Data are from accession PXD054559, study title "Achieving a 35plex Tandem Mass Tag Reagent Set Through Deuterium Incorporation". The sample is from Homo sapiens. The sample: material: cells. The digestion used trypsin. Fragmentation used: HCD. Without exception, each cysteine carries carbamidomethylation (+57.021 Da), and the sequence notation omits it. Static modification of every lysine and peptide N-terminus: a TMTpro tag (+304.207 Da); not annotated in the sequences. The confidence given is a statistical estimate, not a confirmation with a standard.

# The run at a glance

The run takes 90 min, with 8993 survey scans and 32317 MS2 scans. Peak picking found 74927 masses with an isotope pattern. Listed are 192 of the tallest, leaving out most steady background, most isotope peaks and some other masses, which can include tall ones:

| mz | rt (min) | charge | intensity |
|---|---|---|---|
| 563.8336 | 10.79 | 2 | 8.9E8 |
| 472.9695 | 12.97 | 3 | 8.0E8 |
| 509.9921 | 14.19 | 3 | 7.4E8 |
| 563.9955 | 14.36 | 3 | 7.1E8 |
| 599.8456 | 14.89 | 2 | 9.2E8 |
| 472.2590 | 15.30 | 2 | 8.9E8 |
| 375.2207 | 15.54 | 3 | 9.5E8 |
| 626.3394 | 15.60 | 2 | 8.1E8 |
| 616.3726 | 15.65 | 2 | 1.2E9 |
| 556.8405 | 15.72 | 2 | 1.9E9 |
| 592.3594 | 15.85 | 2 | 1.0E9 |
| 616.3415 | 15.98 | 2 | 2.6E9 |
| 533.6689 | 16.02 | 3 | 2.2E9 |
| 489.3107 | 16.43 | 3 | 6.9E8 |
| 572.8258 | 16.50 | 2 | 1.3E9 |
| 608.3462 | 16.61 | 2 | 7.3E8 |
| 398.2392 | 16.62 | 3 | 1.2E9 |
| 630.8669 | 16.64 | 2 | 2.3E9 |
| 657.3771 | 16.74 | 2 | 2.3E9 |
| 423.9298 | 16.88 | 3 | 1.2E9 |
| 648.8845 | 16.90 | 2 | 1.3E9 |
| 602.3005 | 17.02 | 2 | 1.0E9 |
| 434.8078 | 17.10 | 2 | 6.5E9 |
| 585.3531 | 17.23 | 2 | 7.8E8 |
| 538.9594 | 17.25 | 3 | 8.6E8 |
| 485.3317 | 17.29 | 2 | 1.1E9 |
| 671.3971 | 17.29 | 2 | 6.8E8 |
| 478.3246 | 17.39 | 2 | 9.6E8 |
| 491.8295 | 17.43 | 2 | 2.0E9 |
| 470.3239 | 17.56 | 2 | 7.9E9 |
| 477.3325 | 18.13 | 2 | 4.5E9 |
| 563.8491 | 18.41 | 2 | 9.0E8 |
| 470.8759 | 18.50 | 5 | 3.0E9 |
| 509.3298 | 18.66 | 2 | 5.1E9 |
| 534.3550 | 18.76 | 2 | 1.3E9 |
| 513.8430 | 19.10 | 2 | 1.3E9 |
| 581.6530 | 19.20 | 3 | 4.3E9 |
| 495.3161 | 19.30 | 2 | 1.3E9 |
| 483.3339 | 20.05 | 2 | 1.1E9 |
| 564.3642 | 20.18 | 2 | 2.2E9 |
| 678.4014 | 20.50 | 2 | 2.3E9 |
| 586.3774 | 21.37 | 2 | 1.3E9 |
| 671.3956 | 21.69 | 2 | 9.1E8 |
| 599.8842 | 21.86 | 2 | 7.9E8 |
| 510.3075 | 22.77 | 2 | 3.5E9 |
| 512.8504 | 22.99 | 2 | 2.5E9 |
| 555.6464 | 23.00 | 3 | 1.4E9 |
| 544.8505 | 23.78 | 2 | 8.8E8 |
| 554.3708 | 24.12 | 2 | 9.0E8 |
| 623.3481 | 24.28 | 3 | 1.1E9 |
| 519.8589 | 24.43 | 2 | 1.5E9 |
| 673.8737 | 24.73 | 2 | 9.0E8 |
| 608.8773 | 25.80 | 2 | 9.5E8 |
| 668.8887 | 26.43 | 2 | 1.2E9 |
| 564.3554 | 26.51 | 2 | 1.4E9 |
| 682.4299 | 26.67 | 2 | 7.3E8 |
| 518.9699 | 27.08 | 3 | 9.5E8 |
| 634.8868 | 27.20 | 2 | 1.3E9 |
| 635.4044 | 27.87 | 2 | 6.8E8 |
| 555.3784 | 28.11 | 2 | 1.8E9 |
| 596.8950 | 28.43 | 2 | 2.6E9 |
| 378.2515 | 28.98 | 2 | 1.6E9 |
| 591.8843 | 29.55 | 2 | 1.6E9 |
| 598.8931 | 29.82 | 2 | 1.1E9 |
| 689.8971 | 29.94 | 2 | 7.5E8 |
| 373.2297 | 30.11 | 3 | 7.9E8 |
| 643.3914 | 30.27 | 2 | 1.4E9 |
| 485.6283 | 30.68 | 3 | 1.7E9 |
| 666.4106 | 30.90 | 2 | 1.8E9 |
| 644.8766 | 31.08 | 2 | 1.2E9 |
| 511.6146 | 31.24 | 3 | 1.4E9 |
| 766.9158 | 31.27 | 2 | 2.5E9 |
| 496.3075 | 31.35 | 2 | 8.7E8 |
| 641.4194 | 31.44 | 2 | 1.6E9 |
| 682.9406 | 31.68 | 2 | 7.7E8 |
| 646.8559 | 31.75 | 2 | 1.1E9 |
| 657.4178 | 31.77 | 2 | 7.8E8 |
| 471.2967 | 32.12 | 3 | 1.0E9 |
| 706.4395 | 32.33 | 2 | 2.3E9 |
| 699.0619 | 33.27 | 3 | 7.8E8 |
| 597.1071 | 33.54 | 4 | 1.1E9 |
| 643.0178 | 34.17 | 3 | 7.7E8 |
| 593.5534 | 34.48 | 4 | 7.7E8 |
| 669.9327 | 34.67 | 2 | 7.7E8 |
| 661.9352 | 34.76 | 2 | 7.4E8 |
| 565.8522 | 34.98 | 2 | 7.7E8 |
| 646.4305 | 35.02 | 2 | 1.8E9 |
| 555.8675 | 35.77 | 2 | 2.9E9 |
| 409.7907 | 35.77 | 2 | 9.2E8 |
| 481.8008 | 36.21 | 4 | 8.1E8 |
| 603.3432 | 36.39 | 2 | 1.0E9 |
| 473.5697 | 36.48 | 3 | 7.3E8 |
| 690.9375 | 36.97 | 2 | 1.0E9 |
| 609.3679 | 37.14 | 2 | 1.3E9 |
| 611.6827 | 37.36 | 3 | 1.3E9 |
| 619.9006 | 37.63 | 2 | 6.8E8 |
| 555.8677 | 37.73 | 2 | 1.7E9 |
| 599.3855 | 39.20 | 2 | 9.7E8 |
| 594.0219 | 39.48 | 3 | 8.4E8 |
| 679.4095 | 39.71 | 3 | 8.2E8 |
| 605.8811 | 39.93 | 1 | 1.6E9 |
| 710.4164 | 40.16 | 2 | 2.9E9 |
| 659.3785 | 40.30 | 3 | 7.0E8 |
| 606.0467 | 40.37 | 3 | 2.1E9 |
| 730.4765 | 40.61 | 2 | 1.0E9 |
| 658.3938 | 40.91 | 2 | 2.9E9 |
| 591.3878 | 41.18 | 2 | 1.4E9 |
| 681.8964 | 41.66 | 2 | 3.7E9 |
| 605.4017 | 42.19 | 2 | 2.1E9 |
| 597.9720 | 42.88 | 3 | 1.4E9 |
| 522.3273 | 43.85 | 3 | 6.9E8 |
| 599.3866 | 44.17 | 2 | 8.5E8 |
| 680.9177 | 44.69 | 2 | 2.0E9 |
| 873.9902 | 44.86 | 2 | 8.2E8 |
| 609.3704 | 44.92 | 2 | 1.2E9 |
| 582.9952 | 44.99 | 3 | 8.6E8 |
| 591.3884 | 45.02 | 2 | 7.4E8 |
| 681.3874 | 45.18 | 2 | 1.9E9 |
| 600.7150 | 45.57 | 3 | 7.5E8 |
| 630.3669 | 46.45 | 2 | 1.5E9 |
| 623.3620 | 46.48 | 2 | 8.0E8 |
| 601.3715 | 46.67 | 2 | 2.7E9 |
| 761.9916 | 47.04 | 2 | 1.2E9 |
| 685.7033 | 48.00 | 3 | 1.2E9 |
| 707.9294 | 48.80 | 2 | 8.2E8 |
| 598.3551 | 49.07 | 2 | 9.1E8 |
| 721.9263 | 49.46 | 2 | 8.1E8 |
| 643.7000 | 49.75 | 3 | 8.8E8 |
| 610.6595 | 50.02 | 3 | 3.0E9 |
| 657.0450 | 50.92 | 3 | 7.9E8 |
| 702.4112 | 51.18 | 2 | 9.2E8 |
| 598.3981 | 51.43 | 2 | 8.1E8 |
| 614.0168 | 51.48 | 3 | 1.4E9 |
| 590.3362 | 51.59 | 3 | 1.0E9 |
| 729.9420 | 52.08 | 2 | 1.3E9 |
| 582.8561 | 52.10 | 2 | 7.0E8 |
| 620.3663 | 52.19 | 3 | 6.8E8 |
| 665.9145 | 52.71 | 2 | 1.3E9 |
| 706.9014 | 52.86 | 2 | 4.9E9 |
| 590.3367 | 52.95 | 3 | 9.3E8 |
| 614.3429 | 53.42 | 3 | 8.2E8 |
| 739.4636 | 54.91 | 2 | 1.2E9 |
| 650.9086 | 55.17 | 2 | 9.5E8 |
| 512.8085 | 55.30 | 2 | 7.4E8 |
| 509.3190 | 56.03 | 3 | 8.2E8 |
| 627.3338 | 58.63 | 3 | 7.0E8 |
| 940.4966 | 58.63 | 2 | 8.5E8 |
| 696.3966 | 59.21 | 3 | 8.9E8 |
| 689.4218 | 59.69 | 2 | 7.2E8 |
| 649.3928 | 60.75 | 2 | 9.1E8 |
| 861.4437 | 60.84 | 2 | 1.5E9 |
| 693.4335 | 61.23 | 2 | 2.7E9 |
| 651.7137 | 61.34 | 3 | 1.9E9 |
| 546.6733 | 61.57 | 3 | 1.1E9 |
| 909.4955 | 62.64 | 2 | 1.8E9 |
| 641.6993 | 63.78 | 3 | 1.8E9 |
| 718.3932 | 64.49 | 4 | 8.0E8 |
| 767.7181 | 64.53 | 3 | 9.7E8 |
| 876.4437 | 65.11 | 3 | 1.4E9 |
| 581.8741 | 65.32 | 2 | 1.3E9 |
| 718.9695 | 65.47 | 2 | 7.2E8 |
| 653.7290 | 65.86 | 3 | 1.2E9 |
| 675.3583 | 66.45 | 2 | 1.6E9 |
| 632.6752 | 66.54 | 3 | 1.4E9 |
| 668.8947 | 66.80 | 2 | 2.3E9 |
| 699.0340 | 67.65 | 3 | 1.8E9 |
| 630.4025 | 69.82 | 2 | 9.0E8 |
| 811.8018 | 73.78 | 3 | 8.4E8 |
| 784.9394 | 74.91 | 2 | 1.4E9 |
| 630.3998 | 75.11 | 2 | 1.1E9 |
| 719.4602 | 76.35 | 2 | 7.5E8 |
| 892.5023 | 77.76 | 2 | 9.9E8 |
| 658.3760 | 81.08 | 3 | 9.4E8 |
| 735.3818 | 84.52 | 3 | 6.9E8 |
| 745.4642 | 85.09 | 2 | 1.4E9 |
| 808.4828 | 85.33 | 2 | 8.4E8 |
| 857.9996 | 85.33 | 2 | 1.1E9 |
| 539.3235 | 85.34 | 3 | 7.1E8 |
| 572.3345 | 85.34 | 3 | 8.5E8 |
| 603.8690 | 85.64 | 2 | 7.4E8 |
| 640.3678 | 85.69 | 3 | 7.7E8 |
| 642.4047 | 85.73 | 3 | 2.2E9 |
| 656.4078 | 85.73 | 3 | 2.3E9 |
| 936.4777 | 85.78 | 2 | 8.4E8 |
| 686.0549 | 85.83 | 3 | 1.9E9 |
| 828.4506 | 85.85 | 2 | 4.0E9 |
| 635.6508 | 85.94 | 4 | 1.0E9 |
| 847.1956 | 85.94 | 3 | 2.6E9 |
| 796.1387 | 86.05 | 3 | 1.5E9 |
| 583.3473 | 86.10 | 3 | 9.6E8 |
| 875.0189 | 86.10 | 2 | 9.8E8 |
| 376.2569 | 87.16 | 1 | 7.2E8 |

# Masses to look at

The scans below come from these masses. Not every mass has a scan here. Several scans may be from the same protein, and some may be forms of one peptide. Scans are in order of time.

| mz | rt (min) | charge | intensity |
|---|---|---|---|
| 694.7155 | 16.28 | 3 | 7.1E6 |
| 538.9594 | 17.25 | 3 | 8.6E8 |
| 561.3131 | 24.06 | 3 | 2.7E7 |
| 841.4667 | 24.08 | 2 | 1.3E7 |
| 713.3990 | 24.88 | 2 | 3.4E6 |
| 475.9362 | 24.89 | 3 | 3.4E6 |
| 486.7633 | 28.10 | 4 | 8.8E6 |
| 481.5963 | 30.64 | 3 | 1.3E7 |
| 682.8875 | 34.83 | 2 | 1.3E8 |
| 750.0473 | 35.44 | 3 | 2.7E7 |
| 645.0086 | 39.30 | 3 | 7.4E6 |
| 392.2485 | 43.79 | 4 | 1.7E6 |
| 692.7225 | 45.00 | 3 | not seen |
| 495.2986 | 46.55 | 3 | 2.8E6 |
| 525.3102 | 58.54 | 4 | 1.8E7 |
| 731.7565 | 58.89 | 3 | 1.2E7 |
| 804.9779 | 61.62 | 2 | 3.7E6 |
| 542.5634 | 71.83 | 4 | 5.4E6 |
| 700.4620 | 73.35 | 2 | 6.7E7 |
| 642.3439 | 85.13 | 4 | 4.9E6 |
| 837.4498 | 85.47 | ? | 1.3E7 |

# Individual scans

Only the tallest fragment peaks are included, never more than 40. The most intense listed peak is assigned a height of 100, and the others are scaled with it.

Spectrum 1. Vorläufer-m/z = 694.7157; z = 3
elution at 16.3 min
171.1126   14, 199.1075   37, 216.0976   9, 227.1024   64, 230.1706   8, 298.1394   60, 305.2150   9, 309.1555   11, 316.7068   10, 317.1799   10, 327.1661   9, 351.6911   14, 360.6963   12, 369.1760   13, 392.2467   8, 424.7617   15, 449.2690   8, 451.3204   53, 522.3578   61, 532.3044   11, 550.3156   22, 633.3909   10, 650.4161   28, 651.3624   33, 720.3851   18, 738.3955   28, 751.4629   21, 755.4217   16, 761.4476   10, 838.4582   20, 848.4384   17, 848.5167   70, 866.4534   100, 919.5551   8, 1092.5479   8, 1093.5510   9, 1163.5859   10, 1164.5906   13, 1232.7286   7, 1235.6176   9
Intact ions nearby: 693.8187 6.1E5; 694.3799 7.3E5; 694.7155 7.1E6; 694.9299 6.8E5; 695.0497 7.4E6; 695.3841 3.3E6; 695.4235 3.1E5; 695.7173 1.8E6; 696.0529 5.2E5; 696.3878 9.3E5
Peak identities:
m/z 451.3204: y1+ +K
m/z 522.3578: y2+ +A
m/z 650.4161: y3+ +Q
m/z 751.4629: y4+ +T
m/z 848.5167: y5+ +P
m/z 424.7617: y5++
m/z 919.5551: y6+ +A
m/z 392.2467: b1+ +S
m/z 449.2690: b2+ +G
m/z 550.3156: b3+ +T
m/z 651.3624: b4+ +T
m/z 738.3955: b5+ +S
m/z 866.4534: b6+ +Q
m/z 1092.5479: b8+ +PE
m/z 1163.5859: b9+ +A
m/z 633.3909: y3-NH3+
m/z 532.3044: b3-H2O+
m/z 720.3851: b5-H2O+
m/z 848.4384: b6-H2O+
m/z 838.4582: a6+
m/z 171.1126: internal-PT-CO
m/z 199.1075: internal-PT
m/z 216.0976: internal-SQ
m/z 227.1024: internal-PE
m/z 298.1394: internal-PEA
m/z 309.1555: internal-PTQ-H2O
m/z 327.1661: internal-PTQ
m/z 369.1760: internal-PEAA
m/z 305.2150: tag ion
m/z 1093.5510: b8+ M+1
m/z 1164.5906: b9+ M+1
Leading candidate: SGTTSQPEAAPTQAK (prob. 99%)
Protein: Paladin (PALD1, Q9ULE6)

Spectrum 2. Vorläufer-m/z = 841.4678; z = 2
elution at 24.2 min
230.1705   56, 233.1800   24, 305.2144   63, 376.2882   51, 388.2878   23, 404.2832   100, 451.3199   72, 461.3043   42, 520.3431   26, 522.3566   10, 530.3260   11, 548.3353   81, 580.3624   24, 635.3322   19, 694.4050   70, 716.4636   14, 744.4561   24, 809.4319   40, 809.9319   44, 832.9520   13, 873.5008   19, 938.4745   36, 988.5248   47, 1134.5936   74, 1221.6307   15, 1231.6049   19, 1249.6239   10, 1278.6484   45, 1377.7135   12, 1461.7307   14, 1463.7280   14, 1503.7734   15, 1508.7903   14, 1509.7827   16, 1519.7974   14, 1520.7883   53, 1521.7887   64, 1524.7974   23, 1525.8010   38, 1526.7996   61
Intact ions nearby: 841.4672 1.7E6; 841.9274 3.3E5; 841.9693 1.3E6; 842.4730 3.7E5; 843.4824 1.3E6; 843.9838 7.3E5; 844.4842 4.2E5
Peak identities:
m/z 451.3199: y1+ +K
m/z 580.3624: y2+ +E
m/z 694.4050: y3+ +N
m/z 809.4319: y4+ +D
m/z 938.4745: y5+ +E
m/z 1134.5936: y7+ +PV
m/z 1221.6307: y8+ +S
m/z 1278.6484: y9+ +G
m/z 404.2832: b1+ +V
m/z 461.3043: b2+ +G
m/z 548.3353: b3+ +S
m/z 744.4561: b5+ +PV
m/z 873.5008: b6+ +E
m/z 988.5248: b7+ +D
m/z 1231.6049: b9+ +NE
m/z 530.3260: b3-H2O+
m/z 376.2882: a1+
m/z 520.3431: a3+
m/z 716.4636: a5+
m/z 832.9520: p-NH3++
m/z 305.2144: tag ion
Leading candidate: VGSPVEDNEK (prob. 99%)
Protein: 26S proteasome non-ATPase regulatory subunit 4 (PSMD4, P55036)

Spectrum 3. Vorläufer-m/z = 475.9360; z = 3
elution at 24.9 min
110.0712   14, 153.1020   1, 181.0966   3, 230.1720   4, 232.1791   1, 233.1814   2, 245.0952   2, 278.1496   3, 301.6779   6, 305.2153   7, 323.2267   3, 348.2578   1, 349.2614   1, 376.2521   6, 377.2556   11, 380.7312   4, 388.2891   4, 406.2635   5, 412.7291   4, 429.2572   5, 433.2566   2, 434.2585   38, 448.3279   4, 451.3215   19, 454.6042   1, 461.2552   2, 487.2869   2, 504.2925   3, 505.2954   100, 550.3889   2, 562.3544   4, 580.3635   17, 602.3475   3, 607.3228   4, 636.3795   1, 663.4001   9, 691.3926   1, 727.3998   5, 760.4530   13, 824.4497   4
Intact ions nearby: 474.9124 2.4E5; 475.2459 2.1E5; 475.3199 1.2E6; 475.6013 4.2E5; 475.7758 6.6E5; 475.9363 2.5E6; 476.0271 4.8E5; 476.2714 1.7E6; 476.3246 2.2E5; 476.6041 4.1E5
Peak identities:
m/z 451.3215: y1+ +K
m/z 580.3635: y2+ +E
m/z 727.3998: y3+ +M(ox)
m/z 824.4497: y4+ +P
m/z 412.7291: y4++
m/z 461.2552: y5++ +P
m/z 434.2585: b1+ +E
m/z 505.2954: b2+ +A
m/z 602.3475: b3+ +P
m/z 562.3544: y2-H2O+
m/z 663.4001: y3-CH4SO+
m/z 760.4530: y4-CH4SO+
m/z 380.7312: y4-CH4SO++
m/z 429.2572: y5-CH4SO++
m/z 487.2869: b2-H2O+
m/z 406.2635: a1+
m/z 454.6042: p-CH4SO+++
m/z 245.0952: internal-PM(ox)
m/z 305.2153: tag ion
Leading candidate: EAPPM(ox)EK (prob. 99%)
Protein: Small ribosomal subunit protein uS19 (RPS15, P62841)

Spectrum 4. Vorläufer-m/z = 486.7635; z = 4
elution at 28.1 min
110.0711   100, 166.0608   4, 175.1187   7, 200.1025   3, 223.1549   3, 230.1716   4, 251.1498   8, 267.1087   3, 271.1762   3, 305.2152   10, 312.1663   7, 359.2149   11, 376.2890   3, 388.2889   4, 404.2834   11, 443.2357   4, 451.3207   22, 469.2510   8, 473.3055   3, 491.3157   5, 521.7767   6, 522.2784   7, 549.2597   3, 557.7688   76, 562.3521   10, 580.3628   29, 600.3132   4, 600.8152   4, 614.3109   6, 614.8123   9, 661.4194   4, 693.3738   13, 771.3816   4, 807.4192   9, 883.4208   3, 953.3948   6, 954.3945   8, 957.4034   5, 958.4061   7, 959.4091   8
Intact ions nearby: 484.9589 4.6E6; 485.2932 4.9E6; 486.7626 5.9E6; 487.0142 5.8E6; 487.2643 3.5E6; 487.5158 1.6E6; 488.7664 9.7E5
Peak identities: none
Leading candidate: no confident match

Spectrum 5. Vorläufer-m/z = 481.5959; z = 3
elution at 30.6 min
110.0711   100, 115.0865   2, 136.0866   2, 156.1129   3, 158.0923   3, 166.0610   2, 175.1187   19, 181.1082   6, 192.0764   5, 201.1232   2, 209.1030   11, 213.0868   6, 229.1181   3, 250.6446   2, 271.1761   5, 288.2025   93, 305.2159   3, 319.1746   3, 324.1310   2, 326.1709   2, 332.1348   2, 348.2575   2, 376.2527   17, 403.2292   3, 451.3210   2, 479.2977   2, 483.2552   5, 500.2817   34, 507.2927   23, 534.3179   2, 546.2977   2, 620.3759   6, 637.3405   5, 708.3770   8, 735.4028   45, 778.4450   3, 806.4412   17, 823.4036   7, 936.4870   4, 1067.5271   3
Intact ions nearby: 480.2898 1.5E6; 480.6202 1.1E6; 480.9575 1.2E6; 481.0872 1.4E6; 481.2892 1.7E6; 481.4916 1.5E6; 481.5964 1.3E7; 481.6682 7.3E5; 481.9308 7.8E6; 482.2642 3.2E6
Peak identities:
m/z 175.1187: y1+ +R
m/z 288.2025: y2+ +I
m/z 403.2292: y3+ +D
m/z 500.2817: y4+ +P
m/z 250.6446: y4++
m/z 637.3405: y5+ +H
m/z 319.1746: y5++
m/z 708.3770: y6+ +A
m/z 823.4036: y7+ +D
m/z 936.4870: y8+ +L
m/z 1067.5271: y9+ +M
m/z 376.2527: b1+ +A
m/z 507.2927: b2+ +M
m/z 620.3759: b3+ +L
m/z 735.4028: b4+ +D
m/z 806.4412: b5+ +A
m/z 158.0923: y1-NH3+
m/z 271.1761: y2-NH3+
m/z 483.2552: y4-NH3+
m/z 348.2575: a1+
m/z 479.2977: a2+
m/z 778.4450: a5+
m/z 181.1082: internal-AH-CO
m/z 201.1232: internal-LD-CO
m/z 209.1030: internal-AH
m/z 213.0868: internal-PD
m/z 229.1181: internal-LD
m/z 324.1310: internal-DAH
m/z 326.1709: internal-PDI
m/z 110.0711: imm. H
m/z 305.2159: tag ion
Leading candidate: AMLDAHPDIR (prob. 99%)
Protein: Protein-tyrosine sulfotransferase 1 (TPST1, O60507)

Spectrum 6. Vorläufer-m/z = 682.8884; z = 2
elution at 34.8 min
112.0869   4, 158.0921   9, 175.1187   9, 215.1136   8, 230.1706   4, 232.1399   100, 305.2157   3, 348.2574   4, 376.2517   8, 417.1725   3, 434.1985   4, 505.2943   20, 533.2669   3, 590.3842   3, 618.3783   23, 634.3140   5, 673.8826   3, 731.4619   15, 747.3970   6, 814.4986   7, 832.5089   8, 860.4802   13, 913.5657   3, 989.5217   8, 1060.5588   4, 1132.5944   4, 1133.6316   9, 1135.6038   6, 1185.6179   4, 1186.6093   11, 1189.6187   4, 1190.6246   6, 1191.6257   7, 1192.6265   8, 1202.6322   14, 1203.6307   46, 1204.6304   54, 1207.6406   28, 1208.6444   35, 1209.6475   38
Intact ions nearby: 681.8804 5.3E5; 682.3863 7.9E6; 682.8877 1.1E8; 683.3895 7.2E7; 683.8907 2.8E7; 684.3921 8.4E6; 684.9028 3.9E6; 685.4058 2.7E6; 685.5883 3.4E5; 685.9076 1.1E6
Peak identities:
m/z 175.1187: y1+ +R
m/z 232.1399: y2+ +G
m/z 434.1985: y4+ +SD
m/z 533.2669: y5+ +V
m/z 634.3140: y6+ +T
m/z 747.3970: y7+ +I
m/z 860.4802: y8+ +I
m/z 989.5217: y9+ +E
m/z 376.2517: b1+ +A
m/z 505.2943: b2+ +E
m/z 618.3783: b3+ +I
m/z 731.4619: b4+ +I
m/z 832.5089: b5+ +T
m/z 1133.6316: b8+ +VSD
m/z 158.0921: y1-NH3+
m/z 215.1136: y2-NH3+
m/z 417.1725: y4-NH3+
m/z 814.4986: b5-H2O+
m/z 913.5657: b6-H2O+
m/z 348.2574: a1+
m/z 590.3842: a3+
m/z 673.8826: p-H2O++
m/z 112.0869: imm. R-NH3
m/z 305.2157: tag ion
Leading candidate: AEIITVSDGR (prob. 99%)
Protein: Vacuolar protein-sorting-associated protein 25 (VPS25, Q9BRG1)

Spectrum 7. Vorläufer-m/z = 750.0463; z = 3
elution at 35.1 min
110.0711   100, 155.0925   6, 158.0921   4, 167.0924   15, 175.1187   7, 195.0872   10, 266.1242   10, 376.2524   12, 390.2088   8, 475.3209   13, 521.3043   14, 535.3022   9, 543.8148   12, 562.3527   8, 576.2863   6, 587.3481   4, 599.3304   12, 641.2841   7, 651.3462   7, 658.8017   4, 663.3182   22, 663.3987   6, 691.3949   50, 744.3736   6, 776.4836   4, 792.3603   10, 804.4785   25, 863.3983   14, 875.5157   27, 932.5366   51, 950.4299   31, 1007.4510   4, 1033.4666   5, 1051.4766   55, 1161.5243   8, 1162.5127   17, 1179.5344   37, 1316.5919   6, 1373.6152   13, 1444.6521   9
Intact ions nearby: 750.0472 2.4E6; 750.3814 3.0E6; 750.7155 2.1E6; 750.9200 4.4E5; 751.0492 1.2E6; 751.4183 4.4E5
Peak identities:
m/z 175.1187: y1+ +R
m/z 390.2088: y4+ +GTG
m/z 576.2863: y5+ +W
m/z 663.3182: y6+ +S
m/z 792.3603: y7+ +E
m/z 863.3983: y8+ +A
m/z 950.4299: y9+ +S
m/z 1051.4766: y10+ +T
m/z 1179.5344: y11+ +Q
m/z 1316.5919: y12+ +H
m/z 658.8017: y12++
m/z 1373.6152: y13+ +G
m/z 1444.6521: y14+ +A
m/z 376.2524: b1+ +A
m/z 475.3209: b2+ +V
m/z 562.3527: b3+ +S
m/z 691.3949: b4+ +E
m/z 804.4785: b5+ +L
m/z 875.5157: b6+ +A
m/z 932.5366: b7+ +G
m/z 535.3022: b8++ +H
m/z 599.3304: b9++ +Q
m/z 158.0921: y1-NH3+
m/z 1033.4666: y10-H2O+
m/z 1161.5243: y11-H2O+
m/z 1162.5127: y11-NH3+
m/z 663.3987: a4+
m/z 776.4836: a5+
m/z 744.3736: p-NH3+++
m/z 167.0924: internal-GH-CO
m/z 195.0872: internal-GH
m/z 266.1242: internal-HQ
m/z 110.0711: imm. H
Leading candidate: AVSELAGHQTSAESWGTGR (prob. 99%)
Protein: Large ribosomal subunit protein uL4 (RPL4, P36578)

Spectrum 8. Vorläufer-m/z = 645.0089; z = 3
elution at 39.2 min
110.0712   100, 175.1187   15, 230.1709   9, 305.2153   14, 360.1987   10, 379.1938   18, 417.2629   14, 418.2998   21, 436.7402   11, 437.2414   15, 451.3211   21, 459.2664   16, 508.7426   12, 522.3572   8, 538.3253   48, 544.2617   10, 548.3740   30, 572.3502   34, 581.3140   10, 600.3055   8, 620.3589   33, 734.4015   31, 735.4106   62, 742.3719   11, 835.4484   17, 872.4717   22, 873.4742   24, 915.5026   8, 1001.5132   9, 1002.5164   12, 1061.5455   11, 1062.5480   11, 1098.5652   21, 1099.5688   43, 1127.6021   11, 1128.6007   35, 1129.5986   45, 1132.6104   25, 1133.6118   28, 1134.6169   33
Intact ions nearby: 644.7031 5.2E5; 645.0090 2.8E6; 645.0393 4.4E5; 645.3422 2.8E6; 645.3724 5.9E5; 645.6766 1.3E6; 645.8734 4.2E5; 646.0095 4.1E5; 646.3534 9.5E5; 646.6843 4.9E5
Peak identities:
m/z 175.1187: y1+ +R
m/z 360.1987: y3+ +QG
m/z 459.2664: y4+ +V
m/z 572.3502: y5+ +L
m/z 735.4106: y6+ +Y
m/z 872.4717: y7+ +H
m/z 436.7402: y7++
m/z 1001.5132: y8+ +E
m/z 1098.5652: y9+ +P
m/z 600.3055: y10++ +T
m/z 418.2998: b1+ +L
m/z 620.3589: b3+ +SD
m/z 734.4015: b4+ +N
m/z 835.4484: b5+ +T
m/z 1061.5455: b7+ +PE
m/z 110.0712: imm. H
m/z 305.2153: tag ion
m/z 873.4742: y7+ M+1
m/z 1062.5480: b7+ M+1
Leading candidate: LSDNTPEHYLVQGR (prob. 99%)
Protein: Paladin (PALD1, Q9ULE6)

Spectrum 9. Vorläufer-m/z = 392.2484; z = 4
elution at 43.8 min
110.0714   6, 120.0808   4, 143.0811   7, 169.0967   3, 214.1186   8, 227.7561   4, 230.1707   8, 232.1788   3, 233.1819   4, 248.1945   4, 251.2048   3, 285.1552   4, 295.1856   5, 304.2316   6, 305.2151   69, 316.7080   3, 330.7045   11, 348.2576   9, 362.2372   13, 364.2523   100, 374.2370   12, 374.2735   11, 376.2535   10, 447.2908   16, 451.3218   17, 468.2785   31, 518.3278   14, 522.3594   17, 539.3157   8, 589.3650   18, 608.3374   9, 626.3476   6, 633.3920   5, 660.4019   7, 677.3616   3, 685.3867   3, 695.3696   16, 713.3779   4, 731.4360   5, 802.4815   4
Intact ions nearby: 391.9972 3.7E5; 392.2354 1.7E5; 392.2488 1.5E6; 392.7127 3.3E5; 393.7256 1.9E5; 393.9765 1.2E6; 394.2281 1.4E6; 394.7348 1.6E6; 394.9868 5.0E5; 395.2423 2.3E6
Peak identities:
m/z 451.3218: y1+ +K
m/z 522.3594: y2+ +A
m/z 376.2535: b1+ +A
m/z 447.2908: b2+ +A
m/z 518.3278: b3+ +A
m/z 589.3650: b4+ +A
m/z 660.4019: b5+ +A
m/z 731.4360: b6+ +A
m/z 802.4815: b7+ +A
m/z 633.3920: y3-NH3+
m/z 348.2576: a1+
m/z 214.1186: internal-AAA
m/z 285.1552: internal-AAAA
m/z 305.2151: tag ion
Leading candidate: AAAAAAALQAK with an M+1 precursor (prob. 99%)
Protein: Large ribosomal subunit protein uL4 (RPL4, P36578)

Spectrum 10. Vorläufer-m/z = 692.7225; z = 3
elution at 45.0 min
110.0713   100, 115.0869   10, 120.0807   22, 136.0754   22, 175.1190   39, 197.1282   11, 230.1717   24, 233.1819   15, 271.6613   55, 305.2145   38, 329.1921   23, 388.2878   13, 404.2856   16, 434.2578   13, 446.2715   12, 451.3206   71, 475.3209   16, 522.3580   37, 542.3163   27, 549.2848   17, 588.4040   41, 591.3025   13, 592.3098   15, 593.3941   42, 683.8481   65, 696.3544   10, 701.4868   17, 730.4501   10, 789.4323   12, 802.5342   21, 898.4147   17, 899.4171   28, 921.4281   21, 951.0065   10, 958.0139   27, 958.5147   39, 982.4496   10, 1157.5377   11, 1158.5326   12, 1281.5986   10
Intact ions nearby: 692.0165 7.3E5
Peak identities:
m/z 175.1190: y1+ +R
m/z 329.1921: y3+ +PG
m/z 542.3163: y5+ +GR
m/z 271.6613: y5++
m/z 475.3209: b2+ +GL
m/z 588.4040: b3+ +L
m/z 701.4868: b4+ +L
m/z 802.5342: b5+ +T
m/z 1157.5377: y11-NH3+
m/z 305.2145: tag ion
m/z 1158.5326: y11-NH3+ M+1
Leading candidate: GLLLTVNTSSQN(deam)GRPGR with an M+1 precursor (prob. 65%)
Protein: WD repeat and coiled-coil-containing protein (WDCP, Q9H6R7), if the peptide is right

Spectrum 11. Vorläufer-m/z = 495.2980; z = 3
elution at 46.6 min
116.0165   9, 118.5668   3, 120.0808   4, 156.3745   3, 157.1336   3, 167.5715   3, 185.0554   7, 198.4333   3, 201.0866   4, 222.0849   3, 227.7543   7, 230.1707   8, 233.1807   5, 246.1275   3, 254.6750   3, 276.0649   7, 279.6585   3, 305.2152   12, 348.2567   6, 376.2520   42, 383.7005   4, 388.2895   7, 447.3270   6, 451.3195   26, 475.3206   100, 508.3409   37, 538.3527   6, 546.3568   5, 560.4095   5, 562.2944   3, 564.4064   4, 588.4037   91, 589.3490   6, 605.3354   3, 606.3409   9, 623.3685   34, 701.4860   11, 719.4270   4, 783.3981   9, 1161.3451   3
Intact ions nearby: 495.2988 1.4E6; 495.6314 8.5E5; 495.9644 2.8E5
Peak identities:
m/z 451.3195: y1+ +K
m/z 508.3409: y2+ +G
m/z 254.6750: y2++
m/z 623.3685: y3+ +D
m/z 783.3981: y4+ +C
m/z 376.2520: b1+ +A
m/z 475.3206: b2+ +V
m/z 588.4037: b3+ +L
m/z 701.4860: b4+ +L
m/z 606.3409: y3-NH3+
m/z 348.2567: a1+
m/z 447.3270: a2+
m/z 560.4095: a3+
m/z 276.0649: internal-CD
m/z 305.2152: tag ion
Leading candidate: AVLLCDGK (prob. 99%)
Protein: WD repeat and coiled-coil-containing protein (WDCP, Q9H6R7)

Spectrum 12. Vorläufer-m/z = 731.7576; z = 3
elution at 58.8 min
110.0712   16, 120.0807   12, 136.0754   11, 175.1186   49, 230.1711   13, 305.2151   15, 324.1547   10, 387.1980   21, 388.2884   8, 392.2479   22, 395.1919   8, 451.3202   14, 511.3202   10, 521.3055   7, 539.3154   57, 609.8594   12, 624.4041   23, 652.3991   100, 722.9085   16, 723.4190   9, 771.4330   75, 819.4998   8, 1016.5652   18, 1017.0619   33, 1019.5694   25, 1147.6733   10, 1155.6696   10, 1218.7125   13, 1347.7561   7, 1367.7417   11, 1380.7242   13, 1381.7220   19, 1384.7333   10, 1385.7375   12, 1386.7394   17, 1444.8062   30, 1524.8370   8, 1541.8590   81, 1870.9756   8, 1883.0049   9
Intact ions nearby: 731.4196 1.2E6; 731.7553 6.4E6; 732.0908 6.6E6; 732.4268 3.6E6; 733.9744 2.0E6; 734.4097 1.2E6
Peak identities:
m/z 175.1186: y1+ +R
m/z 387.1980: y3+ +PD
m/z 819.4998: y4+ +K
m/z 1147.6733: y7+ +SQL
m/z 1218.7125: y8+ +A
m/z 609.8594: y8++
m/z 1347.7561: y9+ +E
m/z 1444.8062: y10+ +P
m/z 722.9085: y10++
m/z 1541.8590: y11+ +P
m/z 771.4330: y11++
m/z 392.2479: b1+ +S
m/z 539.3154: b2+ +F
m/z 652.3991: b3+ +L
m/z 1524.8370: y11-NH3+
m/z 521.3055: b2-H2O+
m/z 511.3202: a2+
m/z 624.4041: a3+
m/z 324.1547: internal-PPE
m/z 395.1919: internal-PPEA
m/z 120.0807: imm. F
m/z 305.2151: tag ion
Leading candidate: SFLPPEASQLKPDR (prob. 99%)
Protein: Heterogeneous nuclear ribonucleoprotein U-like protein 1 (HNRNPUL1, Q9BUJ2)

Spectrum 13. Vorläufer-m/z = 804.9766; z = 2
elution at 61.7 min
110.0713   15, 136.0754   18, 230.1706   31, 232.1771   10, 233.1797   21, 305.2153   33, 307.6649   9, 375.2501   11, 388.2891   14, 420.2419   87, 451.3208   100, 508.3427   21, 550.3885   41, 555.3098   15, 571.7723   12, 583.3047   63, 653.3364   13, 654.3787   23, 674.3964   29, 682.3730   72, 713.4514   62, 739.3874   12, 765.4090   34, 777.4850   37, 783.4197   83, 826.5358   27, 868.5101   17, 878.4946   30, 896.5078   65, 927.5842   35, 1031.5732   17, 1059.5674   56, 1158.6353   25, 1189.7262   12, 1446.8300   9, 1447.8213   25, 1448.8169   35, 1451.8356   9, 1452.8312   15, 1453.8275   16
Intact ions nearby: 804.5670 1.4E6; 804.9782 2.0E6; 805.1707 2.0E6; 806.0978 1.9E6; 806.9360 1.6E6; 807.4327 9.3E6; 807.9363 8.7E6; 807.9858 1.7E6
Peak identities:
m/z 451.3208: y1+ +K
m/z 550.3885: y2+ +V
m/z 713.4514: y3+ +Y
m/z 826.5358: y4+ +L
m/z 927.5842: y5+ +T
m/z 1189.7262: y7+ +YV
m/z 420.2419: b1+ +D
m/z 583.3047: b2+ +Y
m/z 682.3730: b3+ +V
m/z 783.4197: b4+ +T
m/z 896.5078: b5+ +L
m/z 1059.5674: b6+ +Y
m/z 1158.6353: b7+ +V
m/z 765.4090: b4-H2O+
m/z 878.4946: b5-H2O+
m/z 555.3098: a2+
m/z 654.3787: a3+
m/z 868.5101: a5+
m/z 1031.5732: a6+
m/z 136.0754: imm. Y
m/z 305.2153: tag ion
Leading candidate: DYVTLYVK (prob. 99%)
Protein: Beta-mannosidase (MANBA, O00462)

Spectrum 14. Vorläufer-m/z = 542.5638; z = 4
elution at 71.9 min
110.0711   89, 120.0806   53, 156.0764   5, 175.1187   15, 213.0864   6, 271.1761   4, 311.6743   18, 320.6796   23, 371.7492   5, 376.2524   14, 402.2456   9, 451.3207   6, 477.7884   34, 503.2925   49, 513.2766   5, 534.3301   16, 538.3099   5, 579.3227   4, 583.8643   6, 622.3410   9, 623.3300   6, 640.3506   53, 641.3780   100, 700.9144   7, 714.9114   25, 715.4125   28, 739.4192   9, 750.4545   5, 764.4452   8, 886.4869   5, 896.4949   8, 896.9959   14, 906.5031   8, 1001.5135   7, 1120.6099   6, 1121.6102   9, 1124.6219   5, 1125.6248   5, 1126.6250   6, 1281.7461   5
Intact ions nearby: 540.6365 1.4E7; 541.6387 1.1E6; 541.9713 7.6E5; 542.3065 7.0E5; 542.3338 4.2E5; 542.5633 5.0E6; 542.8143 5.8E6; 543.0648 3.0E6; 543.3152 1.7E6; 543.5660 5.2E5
Peak identities:
m/z 175.1187: y1+ +R
m/z 402.2456: y3+ +NL
m/z 503.2925: y4+ +T
m/z 640.3506: y5+ +H
m/z 320.6796: y5++
m/z 739.4192: y6+ +V
m/z 886.4869: y7+ +F
m/z 1001.5135: y8+ +N(deam)
m/z 896.4949: y15++
m/z 376.2524: b1+ +A
m/z 371.7492: b4++ +PIR
m/z 477.7884: b6++ +PD
m/z 534.3301: b7++ +I
m/z 583.8643: b8++ +V
m/z 1281.7461: b9+ +N(deam)
m/z 641.3780: b9++
m/z 714.9114: b10++ +F
m/z 764.4452: b11++ +V
m/z 271.1761: y2-NH3+
m/z 622.3410: y5-H2O+
m/z 623.3300: y5-NH3+
m/z 311.6743: y5-H2O++
m/z 538.3099: p-NH3++++
m/z 213.0864: internal-PD
m/z 579.3227: internal-PIRPD
m/z 110.0711: imm. H
m/z 120.0806: imm. F
m/z 715.4125: b10++ M+1
m/z 896.9959: y15++ M+1
Leading candidate: APIRPDIVN(deam)FVHTNLR (prob. 99%)
Protein: Large ribosomal subunit protein uL4 (RPL4, P36578)

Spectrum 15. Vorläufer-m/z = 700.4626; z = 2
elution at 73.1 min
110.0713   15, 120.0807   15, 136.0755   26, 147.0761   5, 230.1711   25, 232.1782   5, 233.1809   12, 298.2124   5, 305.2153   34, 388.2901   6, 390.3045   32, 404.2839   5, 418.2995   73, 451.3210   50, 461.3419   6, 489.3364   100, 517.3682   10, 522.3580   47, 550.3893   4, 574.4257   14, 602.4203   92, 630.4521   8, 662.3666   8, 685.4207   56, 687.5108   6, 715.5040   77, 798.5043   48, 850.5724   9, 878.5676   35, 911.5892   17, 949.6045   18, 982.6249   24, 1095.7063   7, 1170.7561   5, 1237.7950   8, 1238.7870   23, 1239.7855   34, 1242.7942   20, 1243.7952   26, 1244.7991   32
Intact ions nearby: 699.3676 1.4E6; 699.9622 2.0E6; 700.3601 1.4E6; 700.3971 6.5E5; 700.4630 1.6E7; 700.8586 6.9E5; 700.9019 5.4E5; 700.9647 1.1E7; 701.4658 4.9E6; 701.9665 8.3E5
Peak identities:
m/z 451.3210: y1+ +K
m/z 522.3580: y2+ +A
m/z 685.4207: y3+ +Y
m/z 798.5043: y4+ +L
m/z 911.5892: y5+ +I
m/z 982.6249: y6+ +A
m/z 418.2995: b1+ +L
m/z 489.3364: b2+ +A
m/z 602.4203: b3+ +I
m/z 715.5040: b4+ +L
m/z 878.5676: b5+ +Y
m/z 949.6045: b6+ +A
m/z 390.3045: a1+
m/z 461.3419: a2+
m/z 574.4257: a3+
m/z 687.5108: a4+
m/z 850.5724: a5+
m/z 298.2124: internal-AIL
m/z 136.0755: imm. Y
m/z 305.2153: tag ion
Leading candidate: LAILYAK (prob. 99%)
Protein: Hsc70-interacting protein (ST13, P50502) (or a close relative)

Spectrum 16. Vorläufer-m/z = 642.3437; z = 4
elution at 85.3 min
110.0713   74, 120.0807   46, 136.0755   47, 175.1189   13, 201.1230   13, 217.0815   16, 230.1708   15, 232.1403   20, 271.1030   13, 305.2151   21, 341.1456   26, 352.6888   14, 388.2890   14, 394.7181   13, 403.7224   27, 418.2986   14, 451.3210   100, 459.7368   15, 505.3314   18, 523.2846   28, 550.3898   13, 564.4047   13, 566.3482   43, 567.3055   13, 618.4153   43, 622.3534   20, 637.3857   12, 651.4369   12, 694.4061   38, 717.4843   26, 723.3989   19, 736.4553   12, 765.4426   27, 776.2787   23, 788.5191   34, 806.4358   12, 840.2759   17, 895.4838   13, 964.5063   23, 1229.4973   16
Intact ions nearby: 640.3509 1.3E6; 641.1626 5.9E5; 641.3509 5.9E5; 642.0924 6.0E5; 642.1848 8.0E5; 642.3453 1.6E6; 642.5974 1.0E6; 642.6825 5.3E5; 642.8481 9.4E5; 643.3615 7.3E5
Peak identities:
m/z 451.3210: y1+ +K
m/z 566.3482: y2+ +D
m/z 637.3857: y3+ +A
m/z 694.4061: y4+ +G
m/z 765.4426: y5+ +A
m/z 523.2846: b1+ +W(diox)
m/z 622.3534: b2+ +V
m/z 723.3989: b3+ +T
m/z 895.4838: b5+ +TA
m/z 806.4358: b4-H2O+
m/z 964.5063: b6-H2O+
m/z 136.0755: imm. Y
m/z 305.2151: tag ion
Leading candidate: W(diox)VTTASLLDYDTVAGADK (prob. 90%)
Protein: Splicing factor 3B subunit 3 (SF3B3, Q15393)

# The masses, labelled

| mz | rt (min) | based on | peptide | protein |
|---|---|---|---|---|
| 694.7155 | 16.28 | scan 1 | SGTTSQPEAAPTQAK | PALD1 |
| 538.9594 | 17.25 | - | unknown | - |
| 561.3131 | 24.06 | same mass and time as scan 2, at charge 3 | VGSPVEDNEK | PSMD4 |
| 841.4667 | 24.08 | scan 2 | VGSPVEDNEK | PSMD4 |
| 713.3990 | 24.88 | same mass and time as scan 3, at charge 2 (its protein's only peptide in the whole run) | EAPPM(ox)EK | RPS15 (rests on one peptide) |
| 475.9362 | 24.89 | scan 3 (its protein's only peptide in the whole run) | EAPPM(ox)EK | RPS15 (rests on one peptide) |
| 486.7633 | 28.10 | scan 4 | unknown | - |
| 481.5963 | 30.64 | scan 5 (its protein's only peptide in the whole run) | AMLDAHPDIR | TPST1 (rests on one peptide) |
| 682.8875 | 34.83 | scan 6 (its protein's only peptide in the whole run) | AEIITVSDGR | VPS25 (rests on one peptide) |
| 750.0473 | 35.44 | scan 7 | AVSELAGHQTSAESWGTGR | RPL4 |
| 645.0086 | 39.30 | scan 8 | LSDNTPEHYLVQGR | PALD1 |
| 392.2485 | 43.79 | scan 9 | AAAAAAALQAK with an M+1 precursor | RPL4 |
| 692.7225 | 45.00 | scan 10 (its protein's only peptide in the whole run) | GLLLTVNTSSQN(deam)GRPGR with an M+1 precursor (uncertain) | WDCP, if the peptide is right (rests on one peptide) |
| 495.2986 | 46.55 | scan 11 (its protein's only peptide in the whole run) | AVLLCDGK | WDCP (rests on one peptide) |
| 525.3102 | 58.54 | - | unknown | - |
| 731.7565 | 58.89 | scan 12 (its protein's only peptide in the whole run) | SFLPPEASQLKPDR | HNRNPUL1 (rests on one peptide) |
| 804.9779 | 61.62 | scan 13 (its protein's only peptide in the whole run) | DYVTLYVK | MANBA (rests on one peptide) |
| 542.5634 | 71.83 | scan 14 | APIRPDIVN(deam)FVHTNLR | RPL4 |
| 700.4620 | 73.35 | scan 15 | LAILYAK | ST13 (or a close relative) |
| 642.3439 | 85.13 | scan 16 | W(diox)VTTASLLDYDTVAGADK | SF3B3 |
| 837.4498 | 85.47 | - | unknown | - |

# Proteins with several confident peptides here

- Scans 1 and 8: 2 peptides of Paladin (PALD1, Q9ULE6). These scans cover residues 85-98 and 334-348 of its 856 residues.
- Scans 7, 9 and 14: 3 peptides of Large ribosomal subunit protein uL4 (RPL4, P36578). These scans cover residues 30-45, 53-71 and 354-364 of its 427 residues.